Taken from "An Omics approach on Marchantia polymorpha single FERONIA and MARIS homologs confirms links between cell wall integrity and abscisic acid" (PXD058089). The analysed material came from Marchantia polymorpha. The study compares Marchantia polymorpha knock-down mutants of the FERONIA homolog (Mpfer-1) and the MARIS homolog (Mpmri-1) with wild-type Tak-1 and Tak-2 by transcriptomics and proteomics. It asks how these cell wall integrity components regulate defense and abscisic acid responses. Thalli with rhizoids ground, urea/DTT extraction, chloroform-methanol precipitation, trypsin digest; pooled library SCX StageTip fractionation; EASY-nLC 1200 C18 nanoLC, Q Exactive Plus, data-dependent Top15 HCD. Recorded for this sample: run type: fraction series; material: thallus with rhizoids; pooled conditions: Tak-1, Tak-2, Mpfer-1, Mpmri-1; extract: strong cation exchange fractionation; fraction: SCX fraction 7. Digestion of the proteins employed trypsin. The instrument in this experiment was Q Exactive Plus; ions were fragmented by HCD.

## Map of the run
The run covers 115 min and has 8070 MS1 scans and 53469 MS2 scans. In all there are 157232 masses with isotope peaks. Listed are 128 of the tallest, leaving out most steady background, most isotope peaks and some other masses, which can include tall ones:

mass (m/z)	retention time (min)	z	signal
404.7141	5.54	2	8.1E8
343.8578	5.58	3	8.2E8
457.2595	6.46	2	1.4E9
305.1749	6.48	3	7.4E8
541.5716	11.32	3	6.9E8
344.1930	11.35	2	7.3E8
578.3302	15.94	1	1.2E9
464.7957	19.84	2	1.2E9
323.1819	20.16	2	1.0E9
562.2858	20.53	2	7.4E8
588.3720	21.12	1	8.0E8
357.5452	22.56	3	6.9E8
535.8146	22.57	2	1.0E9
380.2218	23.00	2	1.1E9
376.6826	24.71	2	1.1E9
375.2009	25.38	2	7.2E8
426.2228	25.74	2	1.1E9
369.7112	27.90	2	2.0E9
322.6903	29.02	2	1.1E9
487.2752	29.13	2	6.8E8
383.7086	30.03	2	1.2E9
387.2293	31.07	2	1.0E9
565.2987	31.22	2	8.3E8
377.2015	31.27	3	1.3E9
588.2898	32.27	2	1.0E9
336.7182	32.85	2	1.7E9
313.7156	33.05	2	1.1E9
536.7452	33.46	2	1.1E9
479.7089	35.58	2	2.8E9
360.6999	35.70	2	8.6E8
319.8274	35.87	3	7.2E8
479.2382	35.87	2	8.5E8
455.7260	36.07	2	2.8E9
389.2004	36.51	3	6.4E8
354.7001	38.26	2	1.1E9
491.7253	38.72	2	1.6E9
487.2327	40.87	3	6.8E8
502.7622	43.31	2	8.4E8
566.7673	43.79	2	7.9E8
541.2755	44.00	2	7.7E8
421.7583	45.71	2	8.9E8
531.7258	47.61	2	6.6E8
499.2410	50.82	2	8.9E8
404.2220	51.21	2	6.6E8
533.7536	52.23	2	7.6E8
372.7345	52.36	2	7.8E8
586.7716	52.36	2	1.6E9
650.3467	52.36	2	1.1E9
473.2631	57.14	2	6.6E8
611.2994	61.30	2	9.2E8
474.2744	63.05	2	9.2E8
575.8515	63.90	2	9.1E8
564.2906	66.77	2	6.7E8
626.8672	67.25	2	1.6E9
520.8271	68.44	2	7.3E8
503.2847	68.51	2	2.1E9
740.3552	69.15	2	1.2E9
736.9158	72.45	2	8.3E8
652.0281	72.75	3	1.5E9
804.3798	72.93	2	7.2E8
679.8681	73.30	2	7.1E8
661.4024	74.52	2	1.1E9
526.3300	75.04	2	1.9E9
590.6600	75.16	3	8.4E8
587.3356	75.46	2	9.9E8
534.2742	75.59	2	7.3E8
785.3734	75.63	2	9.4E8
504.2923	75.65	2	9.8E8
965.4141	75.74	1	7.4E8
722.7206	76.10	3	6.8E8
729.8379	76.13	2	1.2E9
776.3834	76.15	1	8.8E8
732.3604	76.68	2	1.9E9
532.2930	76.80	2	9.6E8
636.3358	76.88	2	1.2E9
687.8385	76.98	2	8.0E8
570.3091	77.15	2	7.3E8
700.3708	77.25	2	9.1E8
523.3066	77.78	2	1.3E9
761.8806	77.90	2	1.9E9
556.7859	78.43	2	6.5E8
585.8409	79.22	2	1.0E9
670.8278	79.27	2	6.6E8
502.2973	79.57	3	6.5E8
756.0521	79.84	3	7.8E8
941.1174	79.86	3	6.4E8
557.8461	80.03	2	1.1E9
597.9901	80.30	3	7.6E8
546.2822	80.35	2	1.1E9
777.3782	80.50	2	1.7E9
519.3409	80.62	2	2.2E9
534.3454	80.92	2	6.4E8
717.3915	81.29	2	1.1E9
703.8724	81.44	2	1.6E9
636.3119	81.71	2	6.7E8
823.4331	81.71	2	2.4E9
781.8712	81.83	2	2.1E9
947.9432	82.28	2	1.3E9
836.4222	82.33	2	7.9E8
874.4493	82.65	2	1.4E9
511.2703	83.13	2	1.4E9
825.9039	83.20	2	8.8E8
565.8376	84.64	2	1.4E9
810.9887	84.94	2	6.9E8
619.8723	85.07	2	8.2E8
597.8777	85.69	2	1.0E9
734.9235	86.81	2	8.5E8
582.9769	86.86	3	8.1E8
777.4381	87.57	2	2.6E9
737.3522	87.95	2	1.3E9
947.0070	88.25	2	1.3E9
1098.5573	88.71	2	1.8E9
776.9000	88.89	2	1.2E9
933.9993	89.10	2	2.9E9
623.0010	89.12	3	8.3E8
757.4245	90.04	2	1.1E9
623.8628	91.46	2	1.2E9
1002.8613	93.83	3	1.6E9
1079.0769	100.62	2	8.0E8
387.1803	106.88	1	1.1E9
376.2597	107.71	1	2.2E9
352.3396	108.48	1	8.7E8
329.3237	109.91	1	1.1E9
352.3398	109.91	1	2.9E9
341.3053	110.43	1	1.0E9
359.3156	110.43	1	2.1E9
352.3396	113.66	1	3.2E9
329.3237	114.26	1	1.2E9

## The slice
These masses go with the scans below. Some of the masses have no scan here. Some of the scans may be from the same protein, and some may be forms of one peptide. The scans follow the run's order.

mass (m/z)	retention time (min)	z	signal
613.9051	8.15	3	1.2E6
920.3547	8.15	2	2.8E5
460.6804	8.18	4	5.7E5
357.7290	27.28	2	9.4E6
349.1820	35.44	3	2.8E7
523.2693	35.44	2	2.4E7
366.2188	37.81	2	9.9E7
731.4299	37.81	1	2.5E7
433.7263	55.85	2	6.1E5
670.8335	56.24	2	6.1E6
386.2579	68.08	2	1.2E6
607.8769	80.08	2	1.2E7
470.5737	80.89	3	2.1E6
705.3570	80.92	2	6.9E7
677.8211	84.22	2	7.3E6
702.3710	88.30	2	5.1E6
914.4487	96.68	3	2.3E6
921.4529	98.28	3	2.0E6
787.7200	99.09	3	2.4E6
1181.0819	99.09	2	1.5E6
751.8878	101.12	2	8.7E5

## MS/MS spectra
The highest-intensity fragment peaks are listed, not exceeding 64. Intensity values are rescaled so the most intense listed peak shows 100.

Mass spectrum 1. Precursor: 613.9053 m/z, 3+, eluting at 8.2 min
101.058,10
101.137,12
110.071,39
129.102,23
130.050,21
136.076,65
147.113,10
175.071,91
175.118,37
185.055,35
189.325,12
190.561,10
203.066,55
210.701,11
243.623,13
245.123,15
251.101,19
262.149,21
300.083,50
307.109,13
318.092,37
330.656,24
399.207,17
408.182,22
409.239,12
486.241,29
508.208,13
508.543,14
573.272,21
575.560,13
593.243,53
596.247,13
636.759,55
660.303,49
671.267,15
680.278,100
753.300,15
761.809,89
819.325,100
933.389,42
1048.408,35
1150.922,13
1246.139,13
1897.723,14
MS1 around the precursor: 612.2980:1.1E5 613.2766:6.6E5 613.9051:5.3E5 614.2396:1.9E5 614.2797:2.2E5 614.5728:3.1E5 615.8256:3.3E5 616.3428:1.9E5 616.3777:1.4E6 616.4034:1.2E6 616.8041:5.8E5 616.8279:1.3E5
Labelled peaks:
Imm-H	110.071
Imm-Y	136.076
a2	175.071
y1	175.118
b2-H2O	185.055
b2	203.066
y4++	243.623
y2-NH3	245.123
int(YS)	251.101
y2	262.149
b3-H2O	300.083
b3	318.092
y6++	330.656
y3	399.207
y4	486.241
y14+++	508.208
y14+++ M+1	508.543
y5	573.272
y16+++	575.560
y11++	593.243
y12++	636.759
y6	660.303
y13-H2O++	671.267
y13++	680.278
y14-NH3++	753.300
y14++	761.809
y15++	819.325
y9	933.389
Candidate: DSDYSSHDGSESSSHSR
Posterior probability: 99%
Protein: mitogen-activated protein kinase kinase kinase (AXG93_868s1470, A0A176VK30)

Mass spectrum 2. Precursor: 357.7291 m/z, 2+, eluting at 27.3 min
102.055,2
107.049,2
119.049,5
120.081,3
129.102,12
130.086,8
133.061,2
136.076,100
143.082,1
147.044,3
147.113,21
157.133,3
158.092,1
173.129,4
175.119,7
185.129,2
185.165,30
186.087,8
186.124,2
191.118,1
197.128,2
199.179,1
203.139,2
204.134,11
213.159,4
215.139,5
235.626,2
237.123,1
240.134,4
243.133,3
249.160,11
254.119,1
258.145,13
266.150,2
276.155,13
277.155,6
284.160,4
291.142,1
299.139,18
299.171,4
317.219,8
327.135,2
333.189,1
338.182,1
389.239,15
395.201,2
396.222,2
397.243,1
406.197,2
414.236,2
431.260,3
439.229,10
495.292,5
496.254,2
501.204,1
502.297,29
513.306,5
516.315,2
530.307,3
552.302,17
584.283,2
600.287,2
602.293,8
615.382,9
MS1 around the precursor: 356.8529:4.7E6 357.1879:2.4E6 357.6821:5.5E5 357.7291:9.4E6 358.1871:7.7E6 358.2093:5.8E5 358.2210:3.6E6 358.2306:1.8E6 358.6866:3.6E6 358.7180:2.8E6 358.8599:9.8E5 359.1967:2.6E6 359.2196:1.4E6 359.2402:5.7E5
Labelled peaks:
y1-H2O	129.102
y1-NH3	130.086
y1	147.113
a2	185.165
y2-H2O	186.124
y2	204.134
b2	213.159
int(IAN)	299.171
y3	317.219
y4-NH3	414.236
y4	431.260
y5	502.297
y6	615.382
Candidate: VIANLGK
Posterior probability: 99%
Protein: Geranylgeranyl diphosphate synthase (AXG93_2253s1070, A0A176VUZ2)

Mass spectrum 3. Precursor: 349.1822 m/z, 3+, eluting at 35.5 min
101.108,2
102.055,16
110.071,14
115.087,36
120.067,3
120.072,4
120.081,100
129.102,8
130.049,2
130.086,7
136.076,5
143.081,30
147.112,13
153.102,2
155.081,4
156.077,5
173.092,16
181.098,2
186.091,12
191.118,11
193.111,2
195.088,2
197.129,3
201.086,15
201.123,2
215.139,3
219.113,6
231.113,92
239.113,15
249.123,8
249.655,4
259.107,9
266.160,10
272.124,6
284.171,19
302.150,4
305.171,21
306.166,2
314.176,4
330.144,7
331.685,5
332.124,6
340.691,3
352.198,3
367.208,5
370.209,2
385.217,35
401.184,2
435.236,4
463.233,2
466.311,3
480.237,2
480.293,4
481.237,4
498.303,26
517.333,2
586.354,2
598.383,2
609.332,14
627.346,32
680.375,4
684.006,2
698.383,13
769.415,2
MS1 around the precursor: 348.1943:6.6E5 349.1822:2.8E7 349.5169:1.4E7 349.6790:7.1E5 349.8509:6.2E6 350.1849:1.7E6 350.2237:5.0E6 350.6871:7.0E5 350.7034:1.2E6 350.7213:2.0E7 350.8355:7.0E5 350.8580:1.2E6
Labelled peaks:
Imm-K	101.108
a1	102.055
Imm-H	110.071
int(AA-CO)	115.087
Imm-F	120.081
y1-H2O	129.102
y1-NH3	130.086
int(AA)	143.081
y1	147.112
int(AE-CO)	173.092
int(FA-CO)	191.118
y3++	193.111
int(LT-H2O)	197.129
int(AE)	201.086
int(LT)	215.139
int(FA)	219.113
int(TH)	239.113
a2	249.123
y4++	249.655
b2-H2O	259.107
y2-H2O	266.160
int(AAE)	272.124
y2	284.171
y5-H2O++	305.171
y8+++	306.166
y5++	314.176
b3-H2O	330.144
y6-H2O++	340.691
int(LTH)	352.198
y3-H2O	367.208
y3	385.217
b4-H2O	401.184
y4-H2O	480.293
int(ELTH)	481.237
y4	498.303
y5-H2O	609.332
y5	627.346
y6-H2O	680.375
y6	698.383
y7	769.415
Candidate: EFAAELTHK
Posterior probability: 99%
Protein: Geranylgeranyl diphosphate synthase (AXG93_2253s1070, A0A176VUZ2)

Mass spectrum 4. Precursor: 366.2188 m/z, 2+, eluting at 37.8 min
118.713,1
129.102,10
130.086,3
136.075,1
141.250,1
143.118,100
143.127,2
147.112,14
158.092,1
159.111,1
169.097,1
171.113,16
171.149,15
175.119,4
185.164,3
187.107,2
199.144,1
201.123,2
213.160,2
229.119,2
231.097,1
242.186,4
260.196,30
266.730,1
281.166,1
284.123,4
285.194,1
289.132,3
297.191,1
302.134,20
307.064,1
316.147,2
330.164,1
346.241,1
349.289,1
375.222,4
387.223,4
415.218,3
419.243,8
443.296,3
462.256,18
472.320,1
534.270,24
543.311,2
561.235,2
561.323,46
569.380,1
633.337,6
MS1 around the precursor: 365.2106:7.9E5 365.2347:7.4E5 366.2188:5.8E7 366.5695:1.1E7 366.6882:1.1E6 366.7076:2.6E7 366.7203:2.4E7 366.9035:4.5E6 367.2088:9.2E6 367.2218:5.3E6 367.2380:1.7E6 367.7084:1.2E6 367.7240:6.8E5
Labelled peaks:
y1-H2O	129.102
y1-NH3	130.086
a2	143.118
y1	147.112
int(VS-CO)	159.111
int(VS-H2O)	169.097
b2	171.113
int(IV-CO)	185.164
int(VS)	187.107
int(DL-CO)	201.123
int(IV)	213.160
int(DL)	229.119
a3	242.186
y2	260.196
y5++	281.166
int(VSD-H2O)	284.123
int(VSD)	302.134
int(SDL)	316.147
y3	375.222
int(IVSD)	415.218
y4	462.256
y5-H2O	543.311
y5	561.323
Candidate: GIVSDLK
Posterior probability: 85%
Protein: V-type proton ATPase subunit H (AXG93_4201s1610, A0A176WBA2)

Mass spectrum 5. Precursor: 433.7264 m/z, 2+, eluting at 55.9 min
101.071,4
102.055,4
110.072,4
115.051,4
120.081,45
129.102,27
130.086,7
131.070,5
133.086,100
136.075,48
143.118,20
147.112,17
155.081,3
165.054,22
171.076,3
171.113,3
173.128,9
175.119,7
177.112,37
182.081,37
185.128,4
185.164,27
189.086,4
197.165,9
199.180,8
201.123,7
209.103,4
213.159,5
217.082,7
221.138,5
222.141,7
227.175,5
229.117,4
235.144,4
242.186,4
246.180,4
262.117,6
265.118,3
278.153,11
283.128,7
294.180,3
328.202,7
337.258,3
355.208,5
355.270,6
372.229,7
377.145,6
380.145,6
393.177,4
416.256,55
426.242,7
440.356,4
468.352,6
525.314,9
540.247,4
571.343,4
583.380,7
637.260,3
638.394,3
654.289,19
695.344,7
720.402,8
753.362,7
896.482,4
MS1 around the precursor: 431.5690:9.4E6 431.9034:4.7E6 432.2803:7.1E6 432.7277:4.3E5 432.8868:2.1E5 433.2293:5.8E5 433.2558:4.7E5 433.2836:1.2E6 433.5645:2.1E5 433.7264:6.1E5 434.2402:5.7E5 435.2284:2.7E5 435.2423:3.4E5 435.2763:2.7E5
Labelled peaks:
Imm-F	120.081
y1-H2O	129.102
y1-NH3	130.086
y1	147.112
a2	185.164
b2	213.159
y4-NH3++	262.117
y2	278.153
int(NFD)	377.145
y3	393.177
y4	540.247
y5-NH3	637.260
y5	654.289
y6	753.362
Candidate: LVNFDMK
Posterior probability: 99%
Protein: Cytochrome P450 (AXG93_4182s1180, A0A176VFT2)

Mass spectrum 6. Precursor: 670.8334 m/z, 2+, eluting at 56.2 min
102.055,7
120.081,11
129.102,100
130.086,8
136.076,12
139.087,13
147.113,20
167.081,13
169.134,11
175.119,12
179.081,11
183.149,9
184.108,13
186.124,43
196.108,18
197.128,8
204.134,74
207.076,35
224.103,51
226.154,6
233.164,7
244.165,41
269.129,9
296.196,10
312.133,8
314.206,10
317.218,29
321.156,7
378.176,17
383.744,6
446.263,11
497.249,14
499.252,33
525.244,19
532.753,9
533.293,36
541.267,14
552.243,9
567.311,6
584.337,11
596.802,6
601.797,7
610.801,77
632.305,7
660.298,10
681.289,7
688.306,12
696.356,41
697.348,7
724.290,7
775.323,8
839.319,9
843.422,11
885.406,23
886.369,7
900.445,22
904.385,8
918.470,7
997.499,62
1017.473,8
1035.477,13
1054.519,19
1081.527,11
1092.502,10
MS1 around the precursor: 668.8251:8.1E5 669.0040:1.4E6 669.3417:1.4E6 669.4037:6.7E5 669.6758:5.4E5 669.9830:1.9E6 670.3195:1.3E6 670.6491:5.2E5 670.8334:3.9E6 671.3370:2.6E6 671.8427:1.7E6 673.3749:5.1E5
Labelled peaks: -
Candidate: not identified

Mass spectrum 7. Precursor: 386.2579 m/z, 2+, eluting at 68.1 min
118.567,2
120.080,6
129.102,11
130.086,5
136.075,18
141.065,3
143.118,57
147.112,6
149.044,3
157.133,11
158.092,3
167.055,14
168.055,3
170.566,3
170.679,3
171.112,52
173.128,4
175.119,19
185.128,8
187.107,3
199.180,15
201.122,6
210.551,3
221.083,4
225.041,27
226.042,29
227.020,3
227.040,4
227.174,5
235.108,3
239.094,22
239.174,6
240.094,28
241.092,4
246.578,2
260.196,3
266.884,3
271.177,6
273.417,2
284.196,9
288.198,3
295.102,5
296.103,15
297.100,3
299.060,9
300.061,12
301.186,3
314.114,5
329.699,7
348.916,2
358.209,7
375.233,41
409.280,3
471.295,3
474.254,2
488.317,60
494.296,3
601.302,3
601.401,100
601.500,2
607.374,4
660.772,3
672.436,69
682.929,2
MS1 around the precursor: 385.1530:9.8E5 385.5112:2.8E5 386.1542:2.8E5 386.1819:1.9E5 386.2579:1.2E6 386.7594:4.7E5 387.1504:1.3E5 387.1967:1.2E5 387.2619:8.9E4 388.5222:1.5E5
Labelled peaks:
a2	143.118
int(AL-CO)	157.133
y1-NH3	158.092
b2	171.112
int(LS-CO)	173.128
y1	175.119
int(AL)	185.128
int(LL-CO)	199.180
int(LS)	201.122
int(LL)	227.174
y2-NH3	271.177
b3	284.196
y2	288.198
y3-NH3	358.209
y3	375.233
y4-NH3	471.295
y4	488.317
y5	601.401
y6	672.436
Candidate: VALLSLR
Posterior probability: 99%
Protein: V-type proton ATPase subunit H (AXG93_4201s1610, A0A176WBA2)

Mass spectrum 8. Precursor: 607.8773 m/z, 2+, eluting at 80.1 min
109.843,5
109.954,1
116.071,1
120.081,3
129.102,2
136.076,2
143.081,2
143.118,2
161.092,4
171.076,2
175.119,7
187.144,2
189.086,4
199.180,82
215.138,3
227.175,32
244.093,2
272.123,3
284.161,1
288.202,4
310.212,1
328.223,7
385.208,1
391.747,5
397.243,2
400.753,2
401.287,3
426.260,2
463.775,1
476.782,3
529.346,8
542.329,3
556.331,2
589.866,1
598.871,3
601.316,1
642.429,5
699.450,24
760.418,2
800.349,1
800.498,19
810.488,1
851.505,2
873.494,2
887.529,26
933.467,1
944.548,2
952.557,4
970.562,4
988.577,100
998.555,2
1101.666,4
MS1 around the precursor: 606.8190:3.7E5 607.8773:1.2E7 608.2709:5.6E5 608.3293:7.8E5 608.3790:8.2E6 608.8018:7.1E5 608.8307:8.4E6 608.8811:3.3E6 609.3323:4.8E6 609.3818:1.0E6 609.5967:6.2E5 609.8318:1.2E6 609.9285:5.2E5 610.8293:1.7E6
Labelled peaks:
int(TS-CO)	161.092
int(TS-H2O)	171.076
y1	175.119
int(IT-CO)	187.144
int(TS)	189.086
a2	199.180
int(IT)	215.138
b2	227.175
y2	288.202
b3-H2O	310.212
b3	328.223
y7-H2O++	391.747
b4-H2O	397.243
y7++	400.753
y3	401.287
y4	529.346
y10-H2O++	542.329
precursor-H2O++	598.871
y5	642.429
y6	699.450
y7	800.498
y8	887.529
y9-H2O	970.562
y9	988.577
y10	1101.666
Candidate: LITSTGLQLLR
Posterior probability: 99%
Protein: V-type proton ATPase subunit H (AXG93_4201s1610, A0A176WBA2)

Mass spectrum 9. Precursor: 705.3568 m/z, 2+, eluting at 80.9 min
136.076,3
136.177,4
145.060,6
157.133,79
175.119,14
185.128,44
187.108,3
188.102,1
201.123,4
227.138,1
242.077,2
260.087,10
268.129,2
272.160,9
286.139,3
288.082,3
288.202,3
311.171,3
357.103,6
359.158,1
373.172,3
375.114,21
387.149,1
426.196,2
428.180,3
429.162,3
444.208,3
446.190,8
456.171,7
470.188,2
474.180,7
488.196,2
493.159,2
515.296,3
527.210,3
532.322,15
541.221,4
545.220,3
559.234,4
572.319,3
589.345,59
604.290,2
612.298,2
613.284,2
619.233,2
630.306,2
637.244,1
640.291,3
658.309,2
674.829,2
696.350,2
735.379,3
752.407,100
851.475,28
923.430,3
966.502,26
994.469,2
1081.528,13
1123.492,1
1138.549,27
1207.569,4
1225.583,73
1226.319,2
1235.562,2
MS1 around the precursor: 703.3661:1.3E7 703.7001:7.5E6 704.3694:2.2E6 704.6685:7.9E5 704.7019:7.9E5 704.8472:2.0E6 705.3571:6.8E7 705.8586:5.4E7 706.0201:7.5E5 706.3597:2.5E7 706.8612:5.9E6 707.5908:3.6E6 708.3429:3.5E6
Labelled peaks:
Imm-Y	136.076
int(SG)	145.060
a2	157.133
y1	175.119
b2	185.128
int(LS)	201.123
int(SGD-H2O)	242.077
int(SGD)	260.087
b3	272.160
int(GDD)	288.082
y2	288.202
b4-H2O	311.171
int(LSGD)	373.172
int(SGDD)	375.114
int(GDDV)	387.149
b5-H2O	426.196
b5	444.208
y4-NH3	515.296
y4	532.322
b6-H2O	541.221
b6	559.234
y5-NH3	572.319
y5	589.345
y11-H2O++	604.290
a7	630.306
b7-H2O	640.291
b7	658.309
precursor-H2O++	696.350
y6-NH3	735.379
y6	752.407
y7	851.475
y8	966.502
y9	1081.528
y10	1138.549
y11-H2O	1207.569
y11	1225.583
Candidate: ALSGDDVYGPFLR
Posterior probability: 99%
Protein: V-type proton ATPase subunit H (AXG93_4201s1610, A0A176WBA2)

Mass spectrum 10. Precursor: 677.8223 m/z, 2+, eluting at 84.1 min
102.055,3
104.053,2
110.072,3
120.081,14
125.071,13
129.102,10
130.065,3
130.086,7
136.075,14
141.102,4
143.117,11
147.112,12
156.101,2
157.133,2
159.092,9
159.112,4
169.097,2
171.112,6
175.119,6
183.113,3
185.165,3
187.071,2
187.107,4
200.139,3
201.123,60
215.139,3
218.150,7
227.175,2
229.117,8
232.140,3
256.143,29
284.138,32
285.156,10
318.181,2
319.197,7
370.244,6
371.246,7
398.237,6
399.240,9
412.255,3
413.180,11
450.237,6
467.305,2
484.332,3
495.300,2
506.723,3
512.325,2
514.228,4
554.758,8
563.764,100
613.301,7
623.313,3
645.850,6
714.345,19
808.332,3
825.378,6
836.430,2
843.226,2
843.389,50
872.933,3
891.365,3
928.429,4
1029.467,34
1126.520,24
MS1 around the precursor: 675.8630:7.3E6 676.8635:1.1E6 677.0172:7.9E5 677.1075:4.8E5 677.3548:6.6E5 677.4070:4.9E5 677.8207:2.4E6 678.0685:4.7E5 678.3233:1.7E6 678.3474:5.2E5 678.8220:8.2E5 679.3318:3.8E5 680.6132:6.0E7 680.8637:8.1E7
Labelled peaks:
Imm-E	102.055
Imm-M	104.053
y1-H2O	129.102
y1-NH3	130.086
Imm-Y	136.075
y1	147.112
Imm-W	159.092
y2-H2O	200.139
a2	201.123
y2	218.150
b2	229.117
int(PW-CO)	256.143
int(PW)	284.138
y3	319.197
int(PWE)	413.180
y4	450.237
y8-NH3++	506.723
int(PWET)	514.228
y9-H2O++	554.758
y9++	563.764
y5	613.301
y6	714.345
int(PWETYM)	808.332
y7-H2O	825.378
y7	843.389
y8	1029.467
y9	1126.520
Candidate: DIPWETYMTAK
Posterior probability: 99%
Protein: V-type proton ATPase subunit H (AXG93_4201s1610, A0A176WBA2)

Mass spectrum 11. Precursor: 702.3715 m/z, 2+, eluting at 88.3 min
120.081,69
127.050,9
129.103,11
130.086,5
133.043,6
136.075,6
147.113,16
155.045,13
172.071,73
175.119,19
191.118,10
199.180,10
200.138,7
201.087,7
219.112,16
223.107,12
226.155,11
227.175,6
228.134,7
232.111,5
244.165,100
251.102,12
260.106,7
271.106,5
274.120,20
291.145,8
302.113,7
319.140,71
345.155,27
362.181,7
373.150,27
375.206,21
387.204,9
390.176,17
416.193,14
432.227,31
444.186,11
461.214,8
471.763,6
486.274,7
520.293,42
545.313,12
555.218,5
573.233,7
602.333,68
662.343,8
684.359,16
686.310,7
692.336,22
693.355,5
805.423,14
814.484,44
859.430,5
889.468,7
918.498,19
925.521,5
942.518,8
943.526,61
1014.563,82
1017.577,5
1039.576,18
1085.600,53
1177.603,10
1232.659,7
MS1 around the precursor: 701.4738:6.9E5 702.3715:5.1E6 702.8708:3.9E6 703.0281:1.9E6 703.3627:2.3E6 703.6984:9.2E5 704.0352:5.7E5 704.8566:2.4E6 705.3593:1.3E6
Labelled peaks:
Imm-F	120.081
y1-H2O	129.103
y1-NH3	130.086
y1	147.113
b2-NH3	155.045
b2	172.071
int(FA-CO)	191.118
int(AE)	201.087
int(FA)	219.112
y2-H2O	226.155
int(GLG)	228.134
y2	244.165
a3	291.145
b3-NH3	302.113
b3	319.140
a4	362.181
b4-NH3	373.150
y3	375.206
b4	390.176
y4	432.227
b5-NH3	444.186
b5	461.214
y5	545.313
b6-NH3	573.233
y6	602.333
b7-NH3	686.310
y8	814.484
b9	859.430
y9-H2O	925.521
y9	943.526
y10	1014.563
y11	1085.600
y12	1232.659
Candidate: GNFAAELVGLGMPK
Posterior probability: 99%
Protein: V-type proton ATPase subunit H (AXG93_4201s1610, A0A176WBA2)

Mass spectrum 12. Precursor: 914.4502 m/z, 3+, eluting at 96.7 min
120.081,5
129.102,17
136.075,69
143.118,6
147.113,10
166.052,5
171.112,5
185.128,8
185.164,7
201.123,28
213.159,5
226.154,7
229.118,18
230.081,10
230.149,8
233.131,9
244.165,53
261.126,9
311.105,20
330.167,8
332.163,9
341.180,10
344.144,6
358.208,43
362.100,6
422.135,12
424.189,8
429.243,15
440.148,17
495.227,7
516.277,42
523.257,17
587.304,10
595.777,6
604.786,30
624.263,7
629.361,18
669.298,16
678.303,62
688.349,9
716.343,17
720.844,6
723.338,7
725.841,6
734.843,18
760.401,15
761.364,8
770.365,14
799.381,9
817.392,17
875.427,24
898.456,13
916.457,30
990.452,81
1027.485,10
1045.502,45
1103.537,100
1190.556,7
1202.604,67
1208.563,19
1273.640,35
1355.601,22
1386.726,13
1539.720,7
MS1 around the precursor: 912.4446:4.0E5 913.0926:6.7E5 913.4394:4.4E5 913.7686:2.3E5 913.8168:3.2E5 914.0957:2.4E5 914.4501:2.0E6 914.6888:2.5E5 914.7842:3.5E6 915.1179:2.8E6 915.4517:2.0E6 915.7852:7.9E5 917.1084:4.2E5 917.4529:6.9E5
Labelled peaks:
y1-H2O	129.102
Imm-Y	136.075
int(AV-CO)	143.118
y1	147.113
int(AV)	171.112
int(LA)	185.128
int(VI-CO)	185.164
a2	201.123
int(VI)	213.159
y2-H2O	226.154
b2	229.118
int(TK)	230.149
int(M[+15.9949]L-CO)	233.131
y2	244.165
int(M[+15.9949]L)	261.126
int(YM[+15.9949])	311.105
b3	330.167
int(M[+15.9949]LA)	332.163
y3-NH3	341.180
int(IDD)	344.144
y3	358.208
int(DDM)	362.100
int(EYM[+15.9949]-H2O)	422.135
int(YM[+15.9949]L)	424.189
y4	429.243
int(EYM[+15.9949])	440.148
int(YM[+15.9949]LA)	495.227
y5	516.277
b9++	523.257
b5	587.304
b10-H2O++	595.777
b10++	604.786
y6	629.361
b11-H2O++	669.298
b11++	678.303
a6	688.349
b6	716.343
b12-H2O++	725.841
b12++	734.843
y7	760.401
b13-H2O++	761.364
b13++	770.365
b7-H2O	799.381
b7	817.392
y8	875.427
b8-H2O	898.456
b8	916.457
y9	990.452
b9-H2O	1027.485
b9	1045.502
y10	1103.537
b10-H2O	1190.556
y11	1202.604
b10	1208.563
y12	1273.640
b11	1355.601
y13	1386.726
b13	1539.720
Candidate: DITKEETVEYM[+15.9949]LAVIDDMLSANPK
Posterior probability: 99%
Protein: V-type proton ATPase subunit H (AXG93_4201s1610, A0A176WBA2)

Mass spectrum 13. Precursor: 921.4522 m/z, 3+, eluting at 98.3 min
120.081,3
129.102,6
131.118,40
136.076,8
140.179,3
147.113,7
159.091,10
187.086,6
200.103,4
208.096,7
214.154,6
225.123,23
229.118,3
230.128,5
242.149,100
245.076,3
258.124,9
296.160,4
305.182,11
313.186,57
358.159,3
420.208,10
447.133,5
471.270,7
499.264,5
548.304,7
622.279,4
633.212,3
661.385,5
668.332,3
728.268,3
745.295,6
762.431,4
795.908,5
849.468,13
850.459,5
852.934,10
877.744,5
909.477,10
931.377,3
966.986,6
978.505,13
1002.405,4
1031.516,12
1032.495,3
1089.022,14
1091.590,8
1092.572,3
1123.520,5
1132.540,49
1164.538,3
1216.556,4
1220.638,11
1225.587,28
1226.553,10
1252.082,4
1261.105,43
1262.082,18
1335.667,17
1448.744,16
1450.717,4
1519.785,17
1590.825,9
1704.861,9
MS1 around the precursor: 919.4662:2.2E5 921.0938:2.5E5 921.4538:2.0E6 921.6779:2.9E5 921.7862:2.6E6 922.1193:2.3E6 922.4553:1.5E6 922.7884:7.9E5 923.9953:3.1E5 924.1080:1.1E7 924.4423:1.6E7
Labelled peaks:
y1-H2O	129.102
y1	147.113
Imm-W	159.091
int(QA)	200.103
a2	214.154
b2-NH3	225.123
int(DL)	229.118
int(AW-CO)	230.128
b2	242.149
int(DE)	245.076
int(AW)	258.124
b3-NH3	296.160
y3	305.182
b3	313.186
int(EDL)	358.159
y4	420.208
int(SDED)	447.133
a4	471.270
b4	499.264
y5	548.304
y6	661.385
y12++	668.332
y7	762.431
y15++	795.908
y8	849.468
y16++	852.934
y17++	909.477
y18++	966.986
y9	978.505
y19++	1031.516
y20++	1089.022
y10	1091.590
y21-H2O++	1123.520
y21++	1132.540
y11	1220.638
y22++	1225.587
y23-H2O++	1252.082
y23++	1261.105
y12	1335.667
y13	1448.744
y14	1519.785
y15	1590.825
y16	1704.861
Candidate: LQAWSDEDLNAALDELESTLKDSAK
Posterior probability: 99%
Protein: V-type proton ATPase subunit H (AXG93_4201s1610, A0A176WBA2)

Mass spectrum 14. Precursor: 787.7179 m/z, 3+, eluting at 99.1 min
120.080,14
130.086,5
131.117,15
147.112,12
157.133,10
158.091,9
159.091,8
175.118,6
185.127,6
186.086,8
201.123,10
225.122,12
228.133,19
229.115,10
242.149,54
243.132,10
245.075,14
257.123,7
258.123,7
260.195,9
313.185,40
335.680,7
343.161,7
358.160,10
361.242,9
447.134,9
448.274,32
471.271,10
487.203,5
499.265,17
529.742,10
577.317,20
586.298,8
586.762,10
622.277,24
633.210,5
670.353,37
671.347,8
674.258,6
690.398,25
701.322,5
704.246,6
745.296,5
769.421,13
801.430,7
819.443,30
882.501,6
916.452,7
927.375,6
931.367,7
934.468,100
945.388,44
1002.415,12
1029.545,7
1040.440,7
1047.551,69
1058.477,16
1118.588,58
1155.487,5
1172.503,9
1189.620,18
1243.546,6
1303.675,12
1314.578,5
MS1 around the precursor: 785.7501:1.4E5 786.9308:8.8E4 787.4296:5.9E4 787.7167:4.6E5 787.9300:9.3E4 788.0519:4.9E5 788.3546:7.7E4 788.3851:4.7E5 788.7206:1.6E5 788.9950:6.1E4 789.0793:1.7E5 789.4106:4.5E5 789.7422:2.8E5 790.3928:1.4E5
Compared with scan 13, this peptide measures about 401.20 Da lighter. Recurring here: that scan's b2, b3, b4 and y1. Moved by the same mass: that scan's y8 to 448.274 (y4 here), y10 to 690.398 (y6 here), y11 to 819.443 (y7 here), y12 to 934.468 (y8 here), y13 to 1047.551 (y9 here).
Labelled peaks:
y1-NH3	130.086
y1	147.112
int(AL-CO)	157.133
int(NA-CO)	158.091
Imm-W	159.091
int(AL)	185.127
int(NA)	186.086
int(DL-CO)	201.123
b2-NH3	225.122
int(LN)	228.133
int(DL)	229.115
b2	242.149
int(EL)	243.132
int(DE)	245.075
int(NAA)	257.123
int(AW)	258.123
y2	260.195
b3	313.185
int(DLN)	343.161
int(EDL)	358.160
y3	361.242
int(SDED)	447.134
y4	448.274
a4	471.271
int(DELE)	487.203
b4	499.265
y5	577.317
b5	586.298
y6	690.398
b6	701.322
y7-H2O	801.430
y7	819.443
y8-H2O	916.452
b8-H2O	927.375
y8	934.468
b8	945.388
y9-H2O	1029.545
y9	1047.551
b9	1058.477
y10	1118.588
b10-NH3	1155.487
b10	1172.503
y11	1189.620
b11	1243.546
y12	1303.675
b12	1314.578
Candidate: LQAWSDEDLNAALDELESTLK
Posterior probability: 99%
Protein: V-type proton ATPase subunit H (AXG93_4201s1610, A0A176WBA2)

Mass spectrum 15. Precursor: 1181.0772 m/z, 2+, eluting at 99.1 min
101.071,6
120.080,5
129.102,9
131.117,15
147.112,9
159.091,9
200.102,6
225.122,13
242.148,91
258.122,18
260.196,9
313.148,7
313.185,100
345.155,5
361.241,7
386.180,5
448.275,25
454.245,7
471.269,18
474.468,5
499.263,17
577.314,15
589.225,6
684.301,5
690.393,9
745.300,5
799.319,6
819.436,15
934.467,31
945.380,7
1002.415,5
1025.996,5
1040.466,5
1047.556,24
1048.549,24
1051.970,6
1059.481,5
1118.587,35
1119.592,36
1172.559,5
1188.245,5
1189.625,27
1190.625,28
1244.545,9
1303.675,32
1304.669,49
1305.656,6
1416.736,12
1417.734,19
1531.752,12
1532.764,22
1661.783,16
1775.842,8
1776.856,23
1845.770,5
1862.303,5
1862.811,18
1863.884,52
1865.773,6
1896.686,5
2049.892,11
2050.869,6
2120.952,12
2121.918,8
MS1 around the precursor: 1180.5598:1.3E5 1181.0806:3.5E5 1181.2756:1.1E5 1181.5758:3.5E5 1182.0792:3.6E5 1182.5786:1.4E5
Same neutral mass as scan 14, at another charge and at about the same time. The peaks in common include scan 14's y5, y6, y7, y8, y9, y10, y11 and y12.
Labelled peaks:
Imm-Q	101.071
y1-H2O	129.102
y1	147.112
Imm-W	159.091
int(QA)	200.102
b2-NH3	225.122
b2	242.148
int(AW)	258.122
y2	260.196
b3	313.185
int(AWS)	345.155
y3	361.241
int(QAW)	386.180
y4	448.275
a4	471.269
b4	499.263
y5	577.314
b6-NH3	684.301
y6	690.393
y7	819.436
y8	934.467
b8	945.380
b9-H2O	1040.466
y9	1047.556
y19-NH3++	1051.970
y10	1118.587
y10 M+1	1119.592
precursor-NH3++	1172.559
y11	1189.625
y11 M+1	1190.625
y12	1303.675
y12 M+1	1304.669
y13	1416.736
y13 M+1	1417.734
y14	1531.752
y14 M+1	1532.764
y16	1775.842
Candidate: LQAWSDEDLNAALDELESTLK
Posterior probability: 99%
Protein: V-type proton ATPase subunit H (AXG93_4201s1610, A0A176WBA2)

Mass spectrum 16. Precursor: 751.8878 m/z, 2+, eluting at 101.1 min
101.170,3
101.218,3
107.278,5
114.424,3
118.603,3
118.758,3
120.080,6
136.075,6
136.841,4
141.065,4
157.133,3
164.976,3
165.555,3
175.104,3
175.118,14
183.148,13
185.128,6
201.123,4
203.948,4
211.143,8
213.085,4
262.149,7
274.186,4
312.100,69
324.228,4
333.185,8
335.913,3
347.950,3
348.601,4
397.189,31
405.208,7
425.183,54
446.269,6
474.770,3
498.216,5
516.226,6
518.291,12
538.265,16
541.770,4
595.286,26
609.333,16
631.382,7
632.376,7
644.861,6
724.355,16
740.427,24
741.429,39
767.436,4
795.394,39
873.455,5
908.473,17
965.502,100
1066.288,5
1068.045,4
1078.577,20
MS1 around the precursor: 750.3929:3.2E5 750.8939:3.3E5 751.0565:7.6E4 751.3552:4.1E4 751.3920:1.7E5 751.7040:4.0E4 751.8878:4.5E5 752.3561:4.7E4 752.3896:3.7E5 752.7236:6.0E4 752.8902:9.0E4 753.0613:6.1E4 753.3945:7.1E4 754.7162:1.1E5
Labelled peaks:
Imm-Y	136.075
int(LA-CO)	157.133
y1	175.118
int(PL-CO)	183.148
int(LA)	185.128
int(PL)	211.143
y2	262.149
b3	312.100
int(PLL)	324.228
y3	333.185
a4	397.189
b4	425.183
y4	446.269
b5	538.265
b6	595.286
y5	609.333
y12++	644.861
y6	724.355
y7	795.394
y8	908.473
y9	965.502
y10	1078.577
Candidate: C[+39.9949]APLLGLADYIASR
Posterior probability: 75%
Protein: Geranylgeranyl diphosphate synthase (AXG93_2253s1070, A0A176VUZ2), if the peptide is right

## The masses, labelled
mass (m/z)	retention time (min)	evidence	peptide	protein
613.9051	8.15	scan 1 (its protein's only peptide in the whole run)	DSDYSSHDGSESSSHSR	mitogen-activated protein kinase kinase kinase (A0A176VK30) (rests on one peptide)
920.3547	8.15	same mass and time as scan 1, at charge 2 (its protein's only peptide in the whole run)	DSDYSSHDGSESSSHSR	mitogen-activated protein kinase kinase kinase (A0A176VK30) (rests on one peptide)
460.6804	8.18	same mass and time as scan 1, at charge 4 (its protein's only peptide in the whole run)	DSDYSSHDGSESSSHSR	mitogen-activated protein kinase kinase kinase (A0A176VK30) (rests on one peptide)
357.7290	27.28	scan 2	VIANLGK	Geranylgeranyl diphosphate synthase (A0A176VUZ2)
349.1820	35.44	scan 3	EFAAELTHK	Geranylgeranyl diphosphate synthase (A0A176VUZ2)
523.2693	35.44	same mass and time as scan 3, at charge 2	EFAAELTHK	Geranylgeranyl diphosphate synthase (A0A176VUZ2)
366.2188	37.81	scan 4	GIVSDLK	V-type proton ATPase subunit H (A0A176WBA2)
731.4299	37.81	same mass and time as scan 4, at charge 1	GIVSDLK	V-type proton ATPase subunit H (A0A176WBA2)
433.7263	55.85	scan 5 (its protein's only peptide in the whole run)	LVNFDMK	Cytochrome P450 (A0A176VFT2) (rests on one peptide)
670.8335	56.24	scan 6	unassigned	-
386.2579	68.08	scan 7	VALLSLR	V-type proton ATPase subunit H (A0A176WBA2)
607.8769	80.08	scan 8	LITSTGLQLLR	V-type proton ATPase subunit H (A0A176WBA2)
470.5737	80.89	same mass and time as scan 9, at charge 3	ALSGDDVYGPFLR	V-type proton ATPase subunit H (A0A176WBA2)
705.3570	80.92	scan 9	ALSGDDVYGPFLR	V-type proton ATPase subunit H (A0A176WBA2)
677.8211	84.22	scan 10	DIPWETYMTAK	V-type proton ATPase subunit H (A0A176WBA2)
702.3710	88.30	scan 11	GNFAAELVGLGMPK	V-type proton ATPase subunit H (A0A176WBA2)
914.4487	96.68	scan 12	DITKEETVEYM[+15.9949]LAVIDDMLSANPK	V-type proton ATPase subunit H (A0A176WBA2)
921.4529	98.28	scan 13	LQAWSDEDLNAALDELESTLKDSAK	V-type proton ATPase subunit H (A0A176WBA2)
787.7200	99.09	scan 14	LQAWSDEDLNAALDELESTLK	V-type proton ATPase subunit H (A0A176WBA2)
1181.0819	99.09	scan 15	LQAWSDEDLNAALDELESTLK	V-type proton ATPase subunit H (A0A176WBA2)
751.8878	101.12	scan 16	C[+39.9949]APLLGLADYIASR (uncertain)	Geranylgeranyl diphosphate synthase (A0A176VUZ2), if the peptide is right

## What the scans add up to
- Scans 2 and 3: 2 peptides of Geranylgeranyl diphosphate synthase (AXG93_2253s1070, A0A176VUZ2). These scans cover residues 331-337 and 451-459 of its 487 residues. Scan 16 may belong here too.
- Scans 4, 7, 8, 9, 10, 11, 12, 13, 14 and 15: 9 peptides of V-type proton ATPase subunit H (AXG93_4201s1610, A0A176WBA2). These scans cover residues 16-37, 68-91, 100-112, 279-285, 291-304, 311-335 and 414-420 of its 458 residues.